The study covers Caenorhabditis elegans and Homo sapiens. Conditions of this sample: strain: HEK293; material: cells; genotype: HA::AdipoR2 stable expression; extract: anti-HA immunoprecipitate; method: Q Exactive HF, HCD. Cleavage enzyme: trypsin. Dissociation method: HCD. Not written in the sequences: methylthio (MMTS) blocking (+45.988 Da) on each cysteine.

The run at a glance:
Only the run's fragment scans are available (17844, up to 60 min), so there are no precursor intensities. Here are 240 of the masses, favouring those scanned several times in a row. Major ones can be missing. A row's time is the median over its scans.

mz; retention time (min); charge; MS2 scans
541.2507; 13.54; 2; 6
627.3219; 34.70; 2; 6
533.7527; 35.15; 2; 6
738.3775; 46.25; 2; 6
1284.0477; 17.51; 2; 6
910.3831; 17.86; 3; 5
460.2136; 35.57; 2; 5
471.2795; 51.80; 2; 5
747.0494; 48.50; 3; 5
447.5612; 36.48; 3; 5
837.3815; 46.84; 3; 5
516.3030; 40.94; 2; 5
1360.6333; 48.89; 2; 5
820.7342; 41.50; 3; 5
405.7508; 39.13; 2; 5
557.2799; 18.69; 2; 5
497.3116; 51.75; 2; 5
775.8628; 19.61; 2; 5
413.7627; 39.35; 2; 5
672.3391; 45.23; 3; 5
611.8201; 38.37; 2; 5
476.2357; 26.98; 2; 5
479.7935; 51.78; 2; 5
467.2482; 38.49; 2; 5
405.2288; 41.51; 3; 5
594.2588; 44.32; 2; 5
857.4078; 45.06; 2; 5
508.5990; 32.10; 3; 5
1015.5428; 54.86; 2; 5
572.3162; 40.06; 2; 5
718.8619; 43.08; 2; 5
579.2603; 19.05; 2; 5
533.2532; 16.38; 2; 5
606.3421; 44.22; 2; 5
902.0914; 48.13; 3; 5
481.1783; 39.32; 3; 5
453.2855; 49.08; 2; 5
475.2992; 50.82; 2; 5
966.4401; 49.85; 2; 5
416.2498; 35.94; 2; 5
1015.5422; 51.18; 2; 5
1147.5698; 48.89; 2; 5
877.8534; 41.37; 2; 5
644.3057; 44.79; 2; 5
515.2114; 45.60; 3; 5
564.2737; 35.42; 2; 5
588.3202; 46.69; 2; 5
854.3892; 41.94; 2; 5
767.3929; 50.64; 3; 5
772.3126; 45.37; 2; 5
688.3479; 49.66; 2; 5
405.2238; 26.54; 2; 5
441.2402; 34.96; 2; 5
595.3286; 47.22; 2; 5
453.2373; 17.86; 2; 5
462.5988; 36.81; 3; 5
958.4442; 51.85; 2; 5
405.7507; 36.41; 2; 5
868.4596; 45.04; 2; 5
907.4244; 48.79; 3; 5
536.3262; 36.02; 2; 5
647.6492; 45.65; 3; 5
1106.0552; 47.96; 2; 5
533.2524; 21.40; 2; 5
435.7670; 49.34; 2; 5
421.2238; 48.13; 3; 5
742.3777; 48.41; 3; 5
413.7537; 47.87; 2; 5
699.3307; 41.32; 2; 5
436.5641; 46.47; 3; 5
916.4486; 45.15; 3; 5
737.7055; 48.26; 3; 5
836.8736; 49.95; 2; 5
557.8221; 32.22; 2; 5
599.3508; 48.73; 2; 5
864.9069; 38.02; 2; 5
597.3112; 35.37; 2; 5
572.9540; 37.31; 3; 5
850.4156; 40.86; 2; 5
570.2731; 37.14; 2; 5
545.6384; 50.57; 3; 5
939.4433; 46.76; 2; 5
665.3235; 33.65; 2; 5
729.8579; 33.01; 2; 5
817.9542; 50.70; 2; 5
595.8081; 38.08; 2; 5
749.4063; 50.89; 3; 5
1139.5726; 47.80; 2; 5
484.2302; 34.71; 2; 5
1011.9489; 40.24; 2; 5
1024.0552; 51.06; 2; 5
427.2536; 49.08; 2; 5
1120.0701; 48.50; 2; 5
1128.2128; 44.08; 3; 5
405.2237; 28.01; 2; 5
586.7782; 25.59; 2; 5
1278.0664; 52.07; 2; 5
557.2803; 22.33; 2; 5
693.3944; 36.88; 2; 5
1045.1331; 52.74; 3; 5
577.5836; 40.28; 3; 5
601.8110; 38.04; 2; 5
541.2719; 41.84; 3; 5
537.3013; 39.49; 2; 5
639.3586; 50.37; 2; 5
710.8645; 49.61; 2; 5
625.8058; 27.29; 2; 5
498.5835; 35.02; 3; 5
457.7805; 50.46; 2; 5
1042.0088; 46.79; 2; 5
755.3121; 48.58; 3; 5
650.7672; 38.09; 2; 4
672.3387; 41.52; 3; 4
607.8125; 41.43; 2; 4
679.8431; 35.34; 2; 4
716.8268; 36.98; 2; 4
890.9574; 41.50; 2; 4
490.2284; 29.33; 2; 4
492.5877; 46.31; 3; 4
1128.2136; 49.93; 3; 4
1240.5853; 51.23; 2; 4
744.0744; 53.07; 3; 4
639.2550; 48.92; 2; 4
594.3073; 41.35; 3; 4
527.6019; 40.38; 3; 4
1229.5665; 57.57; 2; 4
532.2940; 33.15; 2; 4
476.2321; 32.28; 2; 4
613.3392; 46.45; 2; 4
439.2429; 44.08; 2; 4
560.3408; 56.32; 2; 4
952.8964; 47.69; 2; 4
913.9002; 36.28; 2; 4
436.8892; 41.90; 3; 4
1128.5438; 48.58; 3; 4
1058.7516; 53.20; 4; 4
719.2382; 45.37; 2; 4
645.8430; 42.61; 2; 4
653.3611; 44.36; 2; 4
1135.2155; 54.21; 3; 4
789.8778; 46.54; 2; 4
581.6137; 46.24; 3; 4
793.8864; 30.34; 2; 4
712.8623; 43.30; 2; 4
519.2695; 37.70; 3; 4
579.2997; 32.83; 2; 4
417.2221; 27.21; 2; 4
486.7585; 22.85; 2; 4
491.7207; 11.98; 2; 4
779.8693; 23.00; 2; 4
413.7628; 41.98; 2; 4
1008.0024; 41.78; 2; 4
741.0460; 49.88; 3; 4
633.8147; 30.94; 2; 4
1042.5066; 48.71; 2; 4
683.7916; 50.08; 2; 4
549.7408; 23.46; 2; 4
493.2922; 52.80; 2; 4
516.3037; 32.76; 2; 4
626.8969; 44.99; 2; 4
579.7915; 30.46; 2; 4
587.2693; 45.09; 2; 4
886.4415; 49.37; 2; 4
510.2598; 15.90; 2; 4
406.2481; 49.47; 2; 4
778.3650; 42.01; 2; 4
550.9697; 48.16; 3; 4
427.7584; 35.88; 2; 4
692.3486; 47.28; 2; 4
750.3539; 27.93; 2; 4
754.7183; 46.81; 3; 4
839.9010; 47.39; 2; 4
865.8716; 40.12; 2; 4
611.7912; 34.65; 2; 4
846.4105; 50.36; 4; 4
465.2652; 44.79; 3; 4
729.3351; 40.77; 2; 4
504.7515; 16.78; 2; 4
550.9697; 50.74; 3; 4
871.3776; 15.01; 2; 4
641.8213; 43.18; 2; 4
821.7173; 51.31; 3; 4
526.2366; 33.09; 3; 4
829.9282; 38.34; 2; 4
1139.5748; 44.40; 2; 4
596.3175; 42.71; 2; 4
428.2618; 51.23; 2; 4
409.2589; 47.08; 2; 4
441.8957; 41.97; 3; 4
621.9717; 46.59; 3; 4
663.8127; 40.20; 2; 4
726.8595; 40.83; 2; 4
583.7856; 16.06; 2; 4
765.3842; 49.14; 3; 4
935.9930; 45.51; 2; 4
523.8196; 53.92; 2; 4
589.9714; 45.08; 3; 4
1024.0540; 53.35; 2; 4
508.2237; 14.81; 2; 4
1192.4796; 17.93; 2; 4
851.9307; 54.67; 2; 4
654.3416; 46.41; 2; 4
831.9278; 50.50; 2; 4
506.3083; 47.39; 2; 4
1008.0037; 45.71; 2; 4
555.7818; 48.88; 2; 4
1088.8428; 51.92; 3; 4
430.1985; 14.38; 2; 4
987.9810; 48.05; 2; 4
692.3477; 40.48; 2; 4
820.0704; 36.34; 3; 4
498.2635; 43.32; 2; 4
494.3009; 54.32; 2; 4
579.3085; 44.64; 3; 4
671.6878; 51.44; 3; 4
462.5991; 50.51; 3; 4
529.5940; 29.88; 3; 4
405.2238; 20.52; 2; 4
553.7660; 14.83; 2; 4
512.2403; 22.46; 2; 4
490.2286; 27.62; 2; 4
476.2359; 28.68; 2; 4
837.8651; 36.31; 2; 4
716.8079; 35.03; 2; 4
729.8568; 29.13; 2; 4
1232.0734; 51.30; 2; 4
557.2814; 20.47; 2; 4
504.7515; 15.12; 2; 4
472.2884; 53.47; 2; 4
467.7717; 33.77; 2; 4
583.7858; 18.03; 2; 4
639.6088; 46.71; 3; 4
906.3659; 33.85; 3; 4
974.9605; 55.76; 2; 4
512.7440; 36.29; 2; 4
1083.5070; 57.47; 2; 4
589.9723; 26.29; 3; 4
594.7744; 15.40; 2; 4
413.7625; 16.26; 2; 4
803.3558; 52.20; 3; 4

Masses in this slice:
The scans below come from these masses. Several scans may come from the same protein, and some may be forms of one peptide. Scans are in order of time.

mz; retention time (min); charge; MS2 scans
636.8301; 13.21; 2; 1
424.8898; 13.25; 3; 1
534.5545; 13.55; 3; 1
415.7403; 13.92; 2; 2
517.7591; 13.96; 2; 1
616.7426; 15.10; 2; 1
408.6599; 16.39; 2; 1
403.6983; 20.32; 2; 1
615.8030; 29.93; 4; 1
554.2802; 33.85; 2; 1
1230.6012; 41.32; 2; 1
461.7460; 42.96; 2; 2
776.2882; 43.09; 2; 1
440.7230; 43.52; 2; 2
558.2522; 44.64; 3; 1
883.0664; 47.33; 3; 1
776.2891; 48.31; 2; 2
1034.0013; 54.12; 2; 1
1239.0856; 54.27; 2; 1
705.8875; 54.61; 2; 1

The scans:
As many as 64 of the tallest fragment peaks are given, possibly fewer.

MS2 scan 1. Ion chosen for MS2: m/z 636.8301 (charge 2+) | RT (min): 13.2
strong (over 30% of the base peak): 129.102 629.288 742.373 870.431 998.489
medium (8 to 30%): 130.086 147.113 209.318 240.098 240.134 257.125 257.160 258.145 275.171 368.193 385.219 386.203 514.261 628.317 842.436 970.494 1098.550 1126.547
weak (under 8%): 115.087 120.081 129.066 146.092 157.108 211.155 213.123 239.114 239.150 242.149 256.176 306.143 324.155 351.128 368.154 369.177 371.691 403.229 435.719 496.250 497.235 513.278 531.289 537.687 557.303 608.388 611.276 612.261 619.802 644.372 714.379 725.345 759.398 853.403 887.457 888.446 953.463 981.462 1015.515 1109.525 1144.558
Proposed sequence: RVEEDIQQQK
Confidence: 99%
Protein: Desmoplakin (DSP, P15924)
Peak identities:
  129.102 y(1)-18
  130.086 y(1)-17
  147.113 y(1)
  239.150 b(2)-17
  242.149 internal IQ
  256.176 b(2)
  257.125 internal QQ
  257.160 y(2)-18
  258.145 y(2)-17
  275.171 y(2)
  306.143 b(5)-18^2
  368.193 b(3)-17
  371.691 b(6)^2
  385.219 b(3)
  386.203 y(3)-17
  403.229 y(3)
  435.719 b(7)^2
  496.250 b(4)-18
  497.235 b(4)-17
  513.278 y(4)-18
  514.261 b(4)
  531.289 y(4)
  611.276 b(5)-18
  612.261 b(5)-17
  628.317 precursor-17^2
  629.288 b(5)
  644.372 y(5)
  714.379 a(6)
  725.345 b(6)-17
  742.373 b(6)
  759.398 y(6)
  842.436 a(7)
  853.403 b(7)-17
  870.431 b(7)
  888.446 y(7)
  970.494 a(8)
  981.462 b(8)-17
  998.489 b(8)
  1098.550 y(9)-18
  1109.525 b(9)-17
  1126.547 b(9)

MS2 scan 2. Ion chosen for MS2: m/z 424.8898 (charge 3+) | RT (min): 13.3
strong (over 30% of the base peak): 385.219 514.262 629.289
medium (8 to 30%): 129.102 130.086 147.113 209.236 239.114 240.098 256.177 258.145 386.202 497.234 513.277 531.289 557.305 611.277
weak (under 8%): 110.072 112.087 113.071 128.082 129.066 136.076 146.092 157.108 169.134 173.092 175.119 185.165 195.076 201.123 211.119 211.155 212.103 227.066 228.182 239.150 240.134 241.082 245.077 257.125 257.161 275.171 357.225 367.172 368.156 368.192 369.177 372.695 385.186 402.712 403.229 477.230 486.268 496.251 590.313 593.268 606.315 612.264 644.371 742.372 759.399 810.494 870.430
The same neutral mass as scan 1, at another charge and at about the same time. Shared peaks include scan 1's b(6), b(7), y(1), y(2), y(3), y(4), y(5) and y(6).
Proposed sequence: RVEEDIQQQK
Confidence: 99%
Protein: Desmoplakin (DSP, P15924)
Peak identities:
  112.087 immonium R-17
  129.102 y(1)-18
  130.086 y(1)-17
  147.113 y(1)
  227.066 internal ED-18
  228.182 a(2)
  239.150 b(2)-17
  245.077 internal ED
  256.177 b(2)
  257.125 internal QQ
  257.161 y(2)-18
  258.145 y(2)-17
  275.171 y(2)
  357.225 a(3)
  368.192 b(3)-17
  385.186 internal QQQ
  385.219 b(3)
  386.202 y(3)-17
  403.229 y(3)
  486.268 a(4)
  496.251 b(4)-18
  497.234 b(4)-17
  513.277 y(4)-18
  514.262 b(4)
  531.289 y(4)
  611.277 b(5)-18
  612.264 b(5)-17
  629.289 b(5)
  644.371 y(5)
  742.372 b(6)
  759.399 y(6)
  870.430 b(7)

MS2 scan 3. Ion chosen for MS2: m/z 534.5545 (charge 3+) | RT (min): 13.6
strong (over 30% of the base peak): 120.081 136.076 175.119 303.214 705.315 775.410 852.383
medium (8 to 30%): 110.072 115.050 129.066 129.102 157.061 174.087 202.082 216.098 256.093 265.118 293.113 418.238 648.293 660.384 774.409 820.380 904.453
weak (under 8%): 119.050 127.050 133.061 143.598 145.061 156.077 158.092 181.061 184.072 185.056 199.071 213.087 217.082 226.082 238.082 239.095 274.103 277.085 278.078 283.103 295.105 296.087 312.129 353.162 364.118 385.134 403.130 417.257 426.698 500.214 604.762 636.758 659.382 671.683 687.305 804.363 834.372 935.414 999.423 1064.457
Proposed sequence: NSQGSEM(+15.99)FGDDDKR
Confidence: 99%
Protein: Desmoplakin (DSP, P15924)
Peak identities:
  120.081 immonium F
  127.050 internal GS-18
  143.598 y(2)-17^2
  145.061 internal GS
  158.092 y(1)-17
  174.087 a(2)
  175.119 y(1)
  184.072 b(2)-18
  185.056 b(2)-17
  199.071 internal SE-18
  202.082 b(2)
  216.098 internal SQ
  217.082 internal SE
  256.093 internal GSE-18
  274.103 internal GSE
  277.085 internal EM(+15.99)
  303.214 y(2)
  312.129 b(3)-18
  353.162 y(6)^2
  364.118 internal SEM(+15.99)
  418.238 y(3)
  426.698 y(7)^2
  500.214 y(8)^2
  604.762 y(11)-64^2
  636.758 y(11)^2
  648.293 y(5)
  687.305 y(6)-18
  705.315 y(6)
  834.372 y(7)-18
  852.383 y(7)
  935.414 y(8)-64
  999.423 y(8)
  1064.457 y(9)-64

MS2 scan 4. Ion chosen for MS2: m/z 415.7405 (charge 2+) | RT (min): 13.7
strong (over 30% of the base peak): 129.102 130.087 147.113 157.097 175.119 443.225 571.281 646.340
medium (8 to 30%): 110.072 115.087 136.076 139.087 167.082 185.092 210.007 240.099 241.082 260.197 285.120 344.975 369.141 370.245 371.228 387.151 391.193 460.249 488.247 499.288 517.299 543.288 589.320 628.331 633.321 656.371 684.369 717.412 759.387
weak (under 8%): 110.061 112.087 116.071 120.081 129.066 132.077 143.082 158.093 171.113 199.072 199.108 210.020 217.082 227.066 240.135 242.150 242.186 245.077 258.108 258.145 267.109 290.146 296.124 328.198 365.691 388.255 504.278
Proposed sequence: KNAQ(+0.98)QLK
Confidence: 60%
Other candidates: KN(+0.98)AQQLK (confidence 25%); QKGQEIK (confidence 10%)
Protein: Centromere protein Q (CENPQ, Q7L2Z9)
Peak identities for the first candidate:
  129.102 y(1)-18
  130.087 y(1)-17
  147.113 y(1)
  242.186 y(2)-18
  260.197 y(2)
  370.245 y(3)-18
  371.228 y(3)-17
  388.255 y(3)
  443.225 b(4)
  499.288 y(4)-18
  517.299 y(4)
  543.288 a(5)
  571.281 b(5)
  656.371 a(6)
  684.369 b(6)

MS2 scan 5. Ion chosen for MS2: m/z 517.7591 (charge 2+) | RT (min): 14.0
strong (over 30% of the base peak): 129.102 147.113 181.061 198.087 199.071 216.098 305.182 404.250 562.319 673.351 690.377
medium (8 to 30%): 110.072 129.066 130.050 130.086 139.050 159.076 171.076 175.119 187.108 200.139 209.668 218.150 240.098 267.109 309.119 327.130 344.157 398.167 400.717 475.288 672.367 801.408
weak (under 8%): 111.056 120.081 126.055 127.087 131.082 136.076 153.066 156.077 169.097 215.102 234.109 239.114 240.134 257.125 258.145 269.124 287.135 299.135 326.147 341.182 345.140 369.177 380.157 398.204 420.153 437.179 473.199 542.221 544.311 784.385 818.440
Proposed sequence: (+42.01)-SSQQSAVSAK
Confidence: 99%
Protein: Cysteine-rich C-terminal protein 1 (CRCT1, Q9UGL9)
Peak identities:
  129.102 y(1)-18
  130.050 b(1)
  130.086 y(1)-17
  131.082 internal SA-28
  147.113 y(1)
  159.076 internal SA
  169.097 internal VS-18
  187.108 internal VS
  198.087 internal SQ-18
  199.071 b(2)-18
  200.139 y(2)-18
  216.098 internal SQ
  218.150 y(2)
  240.134 internal SAV-18
  257.125 internal QQ
  258.145 internal SAV
  269.124 internal QSA-18
  287.135 internal QSA
  305.182 y(3)
  326.147 internal SQQ-18
  327.130 b(3)-18
  344.157 internal SQQ
  345.140 b(3)
  400.717 y(8)-18^2
  404.250 y(4)
  473.199 b(4)
  475.288 y(5)
  542.221 b(5)-18
  544.311 y(6)-18
  562.319 y(6)
  672.367 y(7)-18
  673.351 y(7)-17
  690.377 y(7)
  801.408 y(8)-17
  818.440 y(8)

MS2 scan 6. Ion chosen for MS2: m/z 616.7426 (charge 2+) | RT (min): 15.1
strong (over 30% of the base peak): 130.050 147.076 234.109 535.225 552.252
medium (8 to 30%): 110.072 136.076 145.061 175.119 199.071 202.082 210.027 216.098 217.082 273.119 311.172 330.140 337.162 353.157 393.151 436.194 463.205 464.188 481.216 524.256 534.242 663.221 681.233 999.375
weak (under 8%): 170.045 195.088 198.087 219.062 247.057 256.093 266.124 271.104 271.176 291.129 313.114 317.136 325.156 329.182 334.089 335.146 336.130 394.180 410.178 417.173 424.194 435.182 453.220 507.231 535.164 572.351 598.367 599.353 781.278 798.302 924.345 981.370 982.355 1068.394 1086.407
Proposed sequence: QSHGAAPCSGGSQ
Confidence: 99%
Protein: Protein S100-A7 (S100A7, P31151) (or a close relative)
Peak identities:
  110.072 immonium H
  130.050 y(1)-17
  145.061 internal SG
  147.076 y(1)
  195.088 internal HG
  198.087 b(2)-18
  199.071 b(2)-17
  202.082 internal SGG
  216.098 b(2)
  217.082 y(2)-17
  219.062 internal PC-28
  234.109 y(2)
  247.057 internal PC
  266.124 internal HGA
  273.119 y(3)-18
  291.129 y(3)
  325.156 b(7)^2
  330.140 y(4)-18
  334.089 internal PCS
  335.146 b(3)-18
  336.130 b(3)-17
  337.162 internal HGAA
  353.157 b(3)
  393.151 b(4)-17
  410.178 b(4)
  417.173 y(5)-18
  435.182 y(5)
  453.220 a(5)
  463.205 b(5)-18
  464.188 b(5)-17
  481.216 b(5)
  524.256 a(6)
  534.242 b(6)-18
  535.164 internal PCSGGS
  535.225 b(6)-17
  552.252 b(6)
  663.221 y(7)-18
  681.233 y(7)
  781.278 b(8)-17
  798.302 b(8)
  924.345 b(10)-18
  981.370 b(11)-18
  982.355 b(11)-17
  999.375 b(11)
  1068.394 b(12)-18
  1086.407 b(12)

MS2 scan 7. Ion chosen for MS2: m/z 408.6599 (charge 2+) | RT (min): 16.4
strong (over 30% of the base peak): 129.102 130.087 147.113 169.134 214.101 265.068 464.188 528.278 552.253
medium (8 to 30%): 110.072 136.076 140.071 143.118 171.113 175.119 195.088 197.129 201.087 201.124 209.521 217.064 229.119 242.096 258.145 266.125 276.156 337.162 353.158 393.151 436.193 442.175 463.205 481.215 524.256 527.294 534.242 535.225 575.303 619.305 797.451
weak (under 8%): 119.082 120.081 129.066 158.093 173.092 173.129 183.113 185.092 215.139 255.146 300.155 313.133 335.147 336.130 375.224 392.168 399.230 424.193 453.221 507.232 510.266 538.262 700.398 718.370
Proposed sequence: QSHGAAPC
Confidence: 45%
Protein: Protein S100-A7 (S100A7, P31151) (or a close relative), if the peptide is right
Peak identities:
  110.072 immonium H
  265.068 y(2)
  266.125 internal HGA
  335.147 b(3)-18
  336.130 b(3)-17
  337.162 internal HGAA
  353.158 b(3)
  392.168 b(4)-18
  393.151 b(4)-17
  453.221 a(5)
  463.205 b(5)-18
  464.188 b(5)-17
  481.215 b(5)
  524.256 a(6)
  534.242 b(6)-18
  535.225 b(6)-17
  552.253 b(6)

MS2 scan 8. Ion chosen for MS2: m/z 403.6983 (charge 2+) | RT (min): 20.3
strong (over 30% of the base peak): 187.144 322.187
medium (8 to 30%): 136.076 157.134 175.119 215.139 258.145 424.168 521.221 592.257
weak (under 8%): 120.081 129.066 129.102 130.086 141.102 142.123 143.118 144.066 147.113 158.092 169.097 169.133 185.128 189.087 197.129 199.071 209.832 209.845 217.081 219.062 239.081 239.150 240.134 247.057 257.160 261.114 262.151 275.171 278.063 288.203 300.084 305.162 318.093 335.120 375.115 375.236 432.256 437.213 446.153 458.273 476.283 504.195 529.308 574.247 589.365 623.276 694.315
Proposed sequence: TIAPCQK
Confidence: 99%
Protein: Stress-70 protein, mitochondrial (HSPA9, P38646)
Peak identities:
  129.102 y(1)-18
  130.086 y(1)-17
  141.102 internal AP-28
  147.113 y(1)
  157.134 internal IA-28
  169.097 internal AP
  185.128 internal IA
  187.144 a(2)
  197.129 b(2)-18
  215.139 b(2)
  219.062 internal PC-28
  247.057 internal PC
  257.160 y(2)-18
  258.145 y(2)-17
  261.114 y(4)^2
  275.171 y(2)
  278.063 internal CQ
  318.093 internal APC
  375.115 internal PCQ
  424.168 y(3)
  446.153 internal APCQ
  504.195 y(4)-17
  521.221 y(4)
  592.257 y(5)

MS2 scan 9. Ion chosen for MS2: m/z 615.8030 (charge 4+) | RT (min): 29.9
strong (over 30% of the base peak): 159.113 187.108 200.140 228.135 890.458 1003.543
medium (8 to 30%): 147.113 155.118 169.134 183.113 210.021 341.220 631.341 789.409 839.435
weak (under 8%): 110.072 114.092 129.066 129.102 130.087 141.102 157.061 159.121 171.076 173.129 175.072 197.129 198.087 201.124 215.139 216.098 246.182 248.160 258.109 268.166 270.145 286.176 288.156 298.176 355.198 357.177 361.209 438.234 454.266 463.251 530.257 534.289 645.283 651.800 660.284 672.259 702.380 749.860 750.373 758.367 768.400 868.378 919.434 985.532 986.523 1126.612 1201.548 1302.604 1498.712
Proposed sequence: SVVSVTSSSQPVTCNVAHPATNTK
Confidence: 99%
Peak identities:
  110.072 immonium H
  129.102 y(1)-18
  130.087 y(1)-17
  147.113 y(1)
  159.113 a(2)
  187.108 b(2)
  248.160 y(2)
  268.166 b(3)-18
  270.145 internal PAT
  286.176 b(3)
  288.156 internal SVT
  298.176 internal PVT
  355.198 b(4)-18
  454.266 b(5)-18
  463.251 y(4)
  534.289 y(5)
  631.341 y(6)
  651.800 y(12)^2
  660.284 internal PVTCNV
  749.860 y(14)^2
  768.400 y(7)
  839.435 y(8)
  1201.548 y(11)
  1302.604 y(12)
  1498.712 y(14)

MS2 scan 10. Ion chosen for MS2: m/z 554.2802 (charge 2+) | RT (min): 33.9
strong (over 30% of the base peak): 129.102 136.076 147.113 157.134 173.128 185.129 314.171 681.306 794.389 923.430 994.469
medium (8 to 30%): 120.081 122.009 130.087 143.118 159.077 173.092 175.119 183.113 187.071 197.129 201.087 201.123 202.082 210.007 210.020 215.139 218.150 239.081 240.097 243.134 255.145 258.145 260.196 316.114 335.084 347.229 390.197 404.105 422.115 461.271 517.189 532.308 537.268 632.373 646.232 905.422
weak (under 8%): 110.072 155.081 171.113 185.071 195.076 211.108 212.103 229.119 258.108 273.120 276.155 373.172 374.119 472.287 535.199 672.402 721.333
Proposed sequence: IAELCANSIK
Confidence: 99%
Protein: Desmoplakin (DSP, P15924)
Peak identities:
  129.102 y(1)-18
  130.087 y(1)-17
  147.113 y(1)
  157.134 a(2)
  173.092 internal AE-28
  173.128 internal SI-28
  183.113 internal SI-18
  185.129 b(2)
  201.087 internal AE
  201.123 internal SI
  202.082 internal NS
  215.139 internal EL-28
  243.134 internal EL
  258.145 y(5)-17^2
  260.196 y(2)
  273.120 internal ANS
  314.171 b(3)
  335.084 internal CAN
  347.229 y(3)
  422.115 internal CANS
  461.271 y(4)
  532.308 y(5)
  681.306 y(6)
  794.389 y(7)
  905.422 y(8)-18
  923.430 y(8)
  994.469 y(9)

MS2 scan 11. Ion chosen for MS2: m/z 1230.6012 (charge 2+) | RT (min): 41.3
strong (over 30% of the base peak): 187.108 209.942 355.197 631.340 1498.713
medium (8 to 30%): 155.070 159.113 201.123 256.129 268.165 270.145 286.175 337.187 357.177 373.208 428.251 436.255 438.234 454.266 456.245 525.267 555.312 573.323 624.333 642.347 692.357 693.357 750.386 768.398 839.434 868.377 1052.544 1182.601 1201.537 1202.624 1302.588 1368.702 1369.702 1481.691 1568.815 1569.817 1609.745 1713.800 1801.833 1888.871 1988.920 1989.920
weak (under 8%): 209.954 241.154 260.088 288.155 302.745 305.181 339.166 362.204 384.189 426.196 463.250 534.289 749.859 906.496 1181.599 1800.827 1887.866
Same neutral mass as scan 9, in a different charge state, but 11 min later. Shared peaks include scan 9's y(5), y(6), y(7), y(8), y(11), y(12), y(14) and y(14)^2.
Proposed sequence: SVVSVTSSSQPVTCNVAHPATNTK
Confidence: 99%
Peak identities:
  159.113 a(2)
  187.108 b(2)
  201.123 internal VT
  268.165 b(3)-18
  270.145 internal PAT
  286.175 b(3)
  288.155 internal SVT
  355.197 b(4)-18
  362.204 y(3)
  373.208 b(4)
  384.189 internal PATN
  454.266 b(5)-18
  463.250 y(4)
  534.289 y(5)
  555.312 b(6)-18
  573.323 b(6)
  631.340 y(6)
  642.347 b(7)-18
  749.859 y(14)^2
  750.386 y(7)-18
  768.398 y(7)
  839.434 y(8)
  1052.544 y(10)
  1201.537 y(11)
  1302.588 y(12)
  1481.691 y(14)-17
  1498.713 y(14)
  1609.745 y(15)-17
  1713.800 y(16)
  1800.827 y(17)
  1801.833 y(17) 13C
  1887.866 y(18)
  1888.871 y(18) 13C
  1988.920 y(19)
  1989.920 y(19) 13C

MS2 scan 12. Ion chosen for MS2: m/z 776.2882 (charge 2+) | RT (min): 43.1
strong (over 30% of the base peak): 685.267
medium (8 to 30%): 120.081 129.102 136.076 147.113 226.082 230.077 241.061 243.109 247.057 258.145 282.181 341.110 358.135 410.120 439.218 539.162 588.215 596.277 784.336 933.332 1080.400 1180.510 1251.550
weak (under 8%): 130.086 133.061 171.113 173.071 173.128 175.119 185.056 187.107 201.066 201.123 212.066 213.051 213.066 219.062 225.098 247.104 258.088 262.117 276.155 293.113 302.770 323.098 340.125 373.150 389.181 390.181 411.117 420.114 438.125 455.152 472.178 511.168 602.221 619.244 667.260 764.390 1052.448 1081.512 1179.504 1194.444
Proposed sequence: DNQNFCVPCYEK
Confidence: 99%
Protein: Four and a half LIM domains protein 2 (FHL2, Q14192)
Peak identities:
  120.081 immonium F
  129.102 y(1)-18
  130.086 y(1)-17
  136.076 immonium Y
  147.113 y(1)
  212.066 b(2)-18
  213.051 b(2)-17
  219.062 internal PC-28
  230.077 b(2)
  243.109 internal NQ
  247.057 internal PC
  258.145 y(2)-18
  262.117 internal NF
  276.155 y(2)
  293.113 internal YE
  340.125 b(3)-18
  341.110 b(3)-17
  358.135 b(3)
  410.120 internal PCY
  411.117 internal NFC
  439.218 y(3)
  455.152 b(4)-17
  472.178 b(4)
  539.162 internal PCYE
  588.215 y(4)
  602.221 b(5)-17
  619.244 b(5)
  667.260 y(5)-18
  685.267 y(5)
  784.336 y(6)
  933.332 y(7)
  1080.400 y(8)
  1194.444 y(9)

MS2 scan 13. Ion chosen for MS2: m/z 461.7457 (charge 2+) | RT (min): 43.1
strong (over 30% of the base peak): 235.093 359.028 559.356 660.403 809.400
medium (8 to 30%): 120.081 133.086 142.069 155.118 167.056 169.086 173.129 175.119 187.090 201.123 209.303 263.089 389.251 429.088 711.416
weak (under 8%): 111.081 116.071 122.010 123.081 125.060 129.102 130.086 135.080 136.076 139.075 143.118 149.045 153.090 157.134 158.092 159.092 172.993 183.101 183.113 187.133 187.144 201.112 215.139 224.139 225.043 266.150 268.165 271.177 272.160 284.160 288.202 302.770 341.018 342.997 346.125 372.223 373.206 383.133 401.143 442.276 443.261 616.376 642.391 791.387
Proposed sequence: LCTVATLR
Confidence: 99%
Protein: Albumin (ALB, P02768)
Peak identities:
  158.092 y(1)-17
  173.129 internal TV-28
  175.119 y(1)
  183.113 internal TV-18
  187.144 internal TL-28
  201.123 internal TV
  215.139 internal TL
  235.093 a(2)
  263.089 b(2)
  271.177 y(2)-17
  272.160 internal TVA
  288.202 y(2)
  346.125 b(3)-18
  372.223 y(3)-17
  373.206 internal TVAT
  389.251 y(3)
  442.276 y(4)-18
  443.261 y(4)-17
  559.356 y(5)
  642.391 y(6)-18
  660.403 y(6)
  791.387 y(7)-18
  809.400 y(7)

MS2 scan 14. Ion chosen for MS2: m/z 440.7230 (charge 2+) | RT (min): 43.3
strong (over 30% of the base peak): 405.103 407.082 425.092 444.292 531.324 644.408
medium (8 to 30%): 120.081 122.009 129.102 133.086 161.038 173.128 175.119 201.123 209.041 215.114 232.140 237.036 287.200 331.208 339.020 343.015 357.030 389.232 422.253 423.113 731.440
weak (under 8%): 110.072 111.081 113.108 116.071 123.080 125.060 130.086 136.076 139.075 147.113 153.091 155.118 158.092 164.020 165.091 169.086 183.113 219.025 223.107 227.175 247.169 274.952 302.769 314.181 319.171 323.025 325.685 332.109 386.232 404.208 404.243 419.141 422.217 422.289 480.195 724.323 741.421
Proposed sequence: CSLSLVGR
Confidence: 99%
Protein: Four and a half LIM domains protein 2 (FHL2, Q14192)
Peak identities:
  122.009 a(1)
  158.092 y(1)-17
  173.128 internal SL-28
  175.119 y(1)
  183.113 internal SL-18
  201.123 internal SL
  209.041 a(2)
  215.114 y(2)-17
  219.025 b(2)-18
  232.140 y(2)
  237.036 b(2)
  314.181 y(3)-17
  331.208 y(3)
  332.109 b(3)-18
  419.141 b(4)-18
  444.292 y(4)
  531.324 y(5)
  644.408 y(6)
  731.440 y(7)

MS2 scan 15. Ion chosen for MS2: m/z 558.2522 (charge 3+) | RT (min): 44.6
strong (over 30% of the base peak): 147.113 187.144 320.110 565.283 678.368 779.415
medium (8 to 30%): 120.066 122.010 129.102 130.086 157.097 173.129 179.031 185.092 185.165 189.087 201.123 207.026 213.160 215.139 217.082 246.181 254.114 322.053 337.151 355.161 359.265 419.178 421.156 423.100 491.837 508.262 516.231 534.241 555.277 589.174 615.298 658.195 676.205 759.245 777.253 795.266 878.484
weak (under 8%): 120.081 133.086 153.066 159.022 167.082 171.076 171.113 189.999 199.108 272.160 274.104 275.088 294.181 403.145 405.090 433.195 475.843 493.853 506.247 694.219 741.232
Proposed sequence: CGDTPSSTVTLGCLVK
Confidence: 99%
Peak identities:
  122.010 a(1)
  129.102 y(1)-18
  130.086 y(1)-17
  147.113 y(1)
  157.097 internal PS-28
  167.082 internal PS-18
  171.076 internal ST-18
  171.113 internal LG
  173.129 internal TV-28
  179.031 a(2)
  185.092 internal PS
  185.165 internal LV-28
  187.144 internal TL-28
  189.087 internal ST
  199.108 internal TP
  201.123 internal TV
  207.026 b(2)
  213.160 internal LV
  215.139 internal TL
  217.082 internal DT
  246.181 y(2)
  272.160 internal TLG
  274.104 internal GDT
  320.110 internal LGC
  322.053 b(3)
  359.265 y(3)
  405.090 b(4)-18
  419.178 internal GCLV
  421.156 internal TLGC
  423.100 b(4)
  433.195 internal LGCL
  508.262 y(4)
  565.283 y(5)
  589.174 b(6)-18
  676.205 b(7)-18
  678.368 y(6)
  694.219 b(7)
  777.253 b(8)-18
  779.415 y(7)
  795.266 b(8)
  878.484 y(8)

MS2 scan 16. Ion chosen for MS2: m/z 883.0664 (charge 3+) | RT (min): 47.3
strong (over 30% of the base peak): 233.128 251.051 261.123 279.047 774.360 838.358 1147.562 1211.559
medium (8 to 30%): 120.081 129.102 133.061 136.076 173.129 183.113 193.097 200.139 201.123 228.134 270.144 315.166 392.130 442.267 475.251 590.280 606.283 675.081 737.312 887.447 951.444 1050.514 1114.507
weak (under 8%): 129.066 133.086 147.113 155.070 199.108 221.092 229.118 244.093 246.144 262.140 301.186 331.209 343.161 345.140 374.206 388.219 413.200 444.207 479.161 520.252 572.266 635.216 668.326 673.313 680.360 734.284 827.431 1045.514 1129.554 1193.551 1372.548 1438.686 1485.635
Proposed sequence: CELSSSVQTDINLPYLTM(+15.99)DSSGPK
Confidence: 99%
Protein: Stress-70 protein, mitochondrial (HSPA9, P38646)
Peak identities:
  129.102 y(1)-18
  136.076 immonium Y
  147.113 y(1)
  173.129 internal LS-28
  183.113 internal LS-18
  200.139 internal VQ-28
  201.123 internal LS
  228.134 internal VQ
  229.118 internal DI
  233.128 internal PY-28
  251.051 a(2)
  261.123 internal PY
  279.047 b(2)
  301.186 y(3)
  315.166 internal SVQ
  343.161 internal DIN
  345.140 internal QTD
  374.206 internal LPY
  388.219 y(4)
  392.130 b(3)
  444.207 internal VQTD
  475.251 y(5)
  479.161 b(4)
  572.266 y(6)-18
  590.280 y(6)
  606.283 y(11)^2
  635.216 b(6)-18
  673.313 y(7)-64
  734.284 b(7)-18
  737.312 y(7)
  774.360 y(8)-64
  838.358 y(8)
  887.447 y(9)-64
  951.444 y(9)
  1050.514 y(10)-64
  1114.507 y(10)
  1147.562 y(11)-64
  1193.551 y(11)-18
  1211.559 y(11)
  1438.686 y(13)

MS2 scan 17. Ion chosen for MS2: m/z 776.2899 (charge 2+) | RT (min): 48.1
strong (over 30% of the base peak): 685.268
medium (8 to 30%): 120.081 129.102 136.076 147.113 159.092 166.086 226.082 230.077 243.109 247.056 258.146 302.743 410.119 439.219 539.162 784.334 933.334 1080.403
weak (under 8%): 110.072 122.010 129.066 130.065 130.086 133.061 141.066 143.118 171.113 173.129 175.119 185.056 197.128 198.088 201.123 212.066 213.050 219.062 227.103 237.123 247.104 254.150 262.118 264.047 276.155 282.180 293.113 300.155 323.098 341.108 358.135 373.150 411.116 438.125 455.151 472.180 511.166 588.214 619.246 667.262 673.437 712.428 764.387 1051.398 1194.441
The same precursor as scan 12, but 5 min later. Shared peaks include scan 12's y(2), y(3), y(4), y(5), y(6), y(7), y(8) and y(9).
Proposed sequence: DNQNFCVPCYEK
Confidence: 99%
Protein: Four and a half LIM domains protein 2 (FHL2, Q14192)
Peak identities:
  120.081 immonium F
  129.102 y(1)-18
  130.086 y(1)-17
  136.076 immonium Y
  147.113 y(1)
  197.128 internal VP
  212.066 b(2)-18
  213.050 b(2)-17
  219.062 internal PC-28
  230.077 b(2)
  243.109 internal NQ
  247.056 internal PC
  258.146 y(2)-18
  262.118 internal NF
  276.155 y(2)
  293.113 internal YE
  341.108 b(3)-17
  358.135 b(3)
  410.119 internal PCY
  411.116 internal NFC
  439.219 y(3)
  455.151 b(4)-17
  472.180 b(4)
  539.162 internal PCYE
  588.214 y(4)
  619.246 b(5)
  667.262 y(5)-18
  685.268 y(5)
  784.334 y(6)
  933.334 y(7)
  1080.403 y(8)
  1194.441 y(9)

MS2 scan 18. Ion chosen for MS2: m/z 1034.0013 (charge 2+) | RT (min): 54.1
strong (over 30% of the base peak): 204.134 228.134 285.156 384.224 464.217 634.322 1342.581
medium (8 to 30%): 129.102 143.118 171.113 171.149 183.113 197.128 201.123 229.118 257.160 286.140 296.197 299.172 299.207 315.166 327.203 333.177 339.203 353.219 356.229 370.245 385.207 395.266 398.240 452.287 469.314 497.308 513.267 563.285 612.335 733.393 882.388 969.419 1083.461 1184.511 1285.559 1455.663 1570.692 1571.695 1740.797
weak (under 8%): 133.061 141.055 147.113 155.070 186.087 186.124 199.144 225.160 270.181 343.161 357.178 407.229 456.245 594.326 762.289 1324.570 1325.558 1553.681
Proposed sequence: GAVVGIDLGTTNSCVAVMEGK
Confidence: 99%
Protein: Stress-70 protein, mitochondrial (HSPA9, P38646)
Peak identities:
  129.102 y(1)-18
  143.118 internal AV-28
  147.113 y(1)
  171.113 internal AV
  171.149 internal VV-28
  186.124 y(2)-18
  199.144 internal VV
  201.123 internal ID-28
  204.134 y(2)
  228.134 b(3)
  229.118 internal ID
  270.181 internal AVV
  286.140 internal GID
  299.207 a(4)
  315.166 y(3)-18
  327.203 b(4)
  333.177 y(3)
  356.229 a(5)
  384.224 b(5)
  385.207 internal VGID
  464.217 y(4)
  469.314 a(6)
  497.308 b(6)
  563.285 y(5)
  594.326 b(7)-18
  612.335 b(7)
  634.322 y(6)
  733.393 y(7)
  882.388 y(8)
  969.419 y(9)
  1083.461 y(10)
  1184.511 y(11)
  1285.559 y(12)
  1324.570 y(13)-18
  1325.558 y(13)-17
  1342.581 y(13)
  1455.663 y(14)
  1570.692 y(15)
  1571.695 y(15) 13C
  1740.797 y(17)

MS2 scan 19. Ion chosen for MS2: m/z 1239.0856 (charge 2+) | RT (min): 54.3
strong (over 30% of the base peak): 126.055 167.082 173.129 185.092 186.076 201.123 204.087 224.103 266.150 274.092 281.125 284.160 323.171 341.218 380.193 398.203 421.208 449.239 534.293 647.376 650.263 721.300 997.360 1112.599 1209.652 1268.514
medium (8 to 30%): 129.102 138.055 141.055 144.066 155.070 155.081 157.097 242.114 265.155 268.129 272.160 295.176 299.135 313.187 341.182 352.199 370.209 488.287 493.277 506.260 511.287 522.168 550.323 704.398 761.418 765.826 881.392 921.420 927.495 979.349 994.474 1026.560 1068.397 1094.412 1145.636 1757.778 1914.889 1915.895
Proposed sequence: TVAPSTCSKPTCPPPELLGGPSVF
Confidence: 90%
Peak identities:
  173.129 a(2)
  201.123 b(2)
  224.103 internal GPS-18
  242.114 internal GPS
  265.155 y(2)
  266.150 internal PSV-18
  272.160 b(3)
  284.160 internal PSV
  295.176 internal SKP-18
  299.135 internal GGPS
  313.187 internal SKP
  341.182 internal GPSV
  341.218 internal LLGG
  421.208 internal PPPE
  449.239 y(4)
  506.260 y(5)
  522.168 internal PSTCS
  534.293 internal PPPEL
  550.323 internal PPELL
  647.376 internal PPPELL
  650.263 internal PSTCSK
  921.420 b(9)
  1112.599 y(11)
  1209.652 y(12)
  1268.514 b(12)
  1914.889 b(18)
  1915.895 b(18) 13C

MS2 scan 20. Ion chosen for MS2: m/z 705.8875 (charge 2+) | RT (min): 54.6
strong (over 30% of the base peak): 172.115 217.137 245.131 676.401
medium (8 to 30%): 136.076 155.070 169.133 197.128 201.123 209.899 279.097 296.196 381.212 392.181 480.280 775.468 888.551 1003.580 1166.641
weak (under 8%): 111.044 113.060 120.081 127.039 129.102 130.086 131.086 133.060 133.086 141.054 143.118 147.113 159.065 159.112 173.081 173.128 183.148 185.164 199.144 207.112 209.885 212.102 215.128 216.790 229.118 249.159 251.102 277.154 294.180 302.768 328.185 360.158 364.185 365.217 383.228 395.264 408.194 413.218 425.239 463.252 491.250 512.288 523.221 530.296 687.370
Proposed sequence: MLYDIVPVVSFK
Confidence: 99%
Protein: Nucleotidyltransferase MB21D2 (MB21D2, Q8IYB1)
Peak identities:
  120.081 immonium F
  129.102 y(1)-18
  130.086 y(1)-17
  136.076 immonium Y
  147.113 y(1)
  169.133 internal VP-28
  197.128 internal VP
  199.144 internal VV
  201.123 internal DI-28
  217.137 a(2)
  229.118 internal DI
  245.131 b(2)
  251.102 internal YD-28
  277.154 y(2)-17
  279.097 internal YD
  294.180 y(2)
  296.196 internal VPV
  328.185 internal DIV
  364.185 y(3)-17
  381.212 y(3)
  383.228 internal PVVS
  392.181 internal LYD
  395.264 internal VPVV
  408.194 b(3)
  425.239 internal DIVP
  463.252 y(4)-17
  480.280 y(4)
  491.250 internal YDIV
  523.221 b(4)
  530.296 internal PVVSF
  676.401 y(6)
  775.468 y(7)
  888.551 y(8)
  1003.580 y(9)
  1166.641 y(10)

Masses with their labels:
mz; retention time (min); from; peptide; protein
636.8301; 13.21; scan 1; RVEEDIQQQK; DSP
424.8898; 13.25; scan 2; RVEEDIQQQK; DSP
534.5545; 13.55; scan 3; NSQGSEM(+15.99)FGDDDKR; DSP
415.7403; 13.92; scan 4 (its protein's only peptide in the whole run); KNAQ(+0.98)QLK (modification uncertain); CENPQ (rests on one peptide)
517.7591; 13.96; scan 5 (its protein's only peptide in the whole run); (+42.01)-SSQQSAVSAK; CRCT1 (rests on one peptide)
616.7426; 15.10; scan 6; QSHGAAPCSGGSQ; S100A7 (or a close relative)
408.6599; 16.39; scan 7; QSHGAAPC (only a guess); S100A7 (or a close relative), if the peptide is right
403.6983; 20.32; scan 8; TIAPCQK; HSPA9
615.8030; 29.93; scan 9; SVVSVTSSSQPVTCNVAHPATNTK; -
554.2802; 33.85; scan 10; IAELCANSIK; DSP
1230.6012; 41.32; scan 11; SVVSVTSSSQPVTCNVAHPATNTK; -
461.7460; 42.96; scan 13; LCTVATLR; ALB
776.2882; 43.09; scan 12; DNQNFCVPCYEK; FHL2
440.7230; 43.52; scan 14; CSLSLVGR; FHL2
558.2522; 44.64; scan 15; CGDTPSSTVTLGCLVK; -
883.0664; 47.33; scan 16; CELSSSVQTDINLPYLTM(+15.99)DSSGPK; HSPA9
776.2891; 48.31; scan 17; DNQNFCVPCYEK; FHL2
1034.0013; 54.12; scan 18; GAVVGIDLGTTNSCVAVMEGK; HSPA9
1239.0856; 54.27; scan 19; TVAPSTCSKPTCPPPELLGGPSVF; -
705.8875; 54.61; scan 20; MLYDIVPVVSFK; MB21D2

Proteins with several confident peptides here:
- Scans 1, 2, 3 and 10: 3 peptides of Desmoplakin (DSP, P15924). These scans cover residues 593-606, 950-959 and 1425-1434 of its 2871 residues.
- Scans 8, 16 and 18: 3 peptides of Stress-70 protein, mitochondrial (HSPA9, P38646). These scans cover residues 53-73, 317-340 and 362-368 of its 679 residues.
- Scans 12, 14 and 17: 2 peptides of Four and a half LIM domains protein 2 (FHL2, Q14192). These scans cover residues 145-156 and 254-261 of its 279 residues.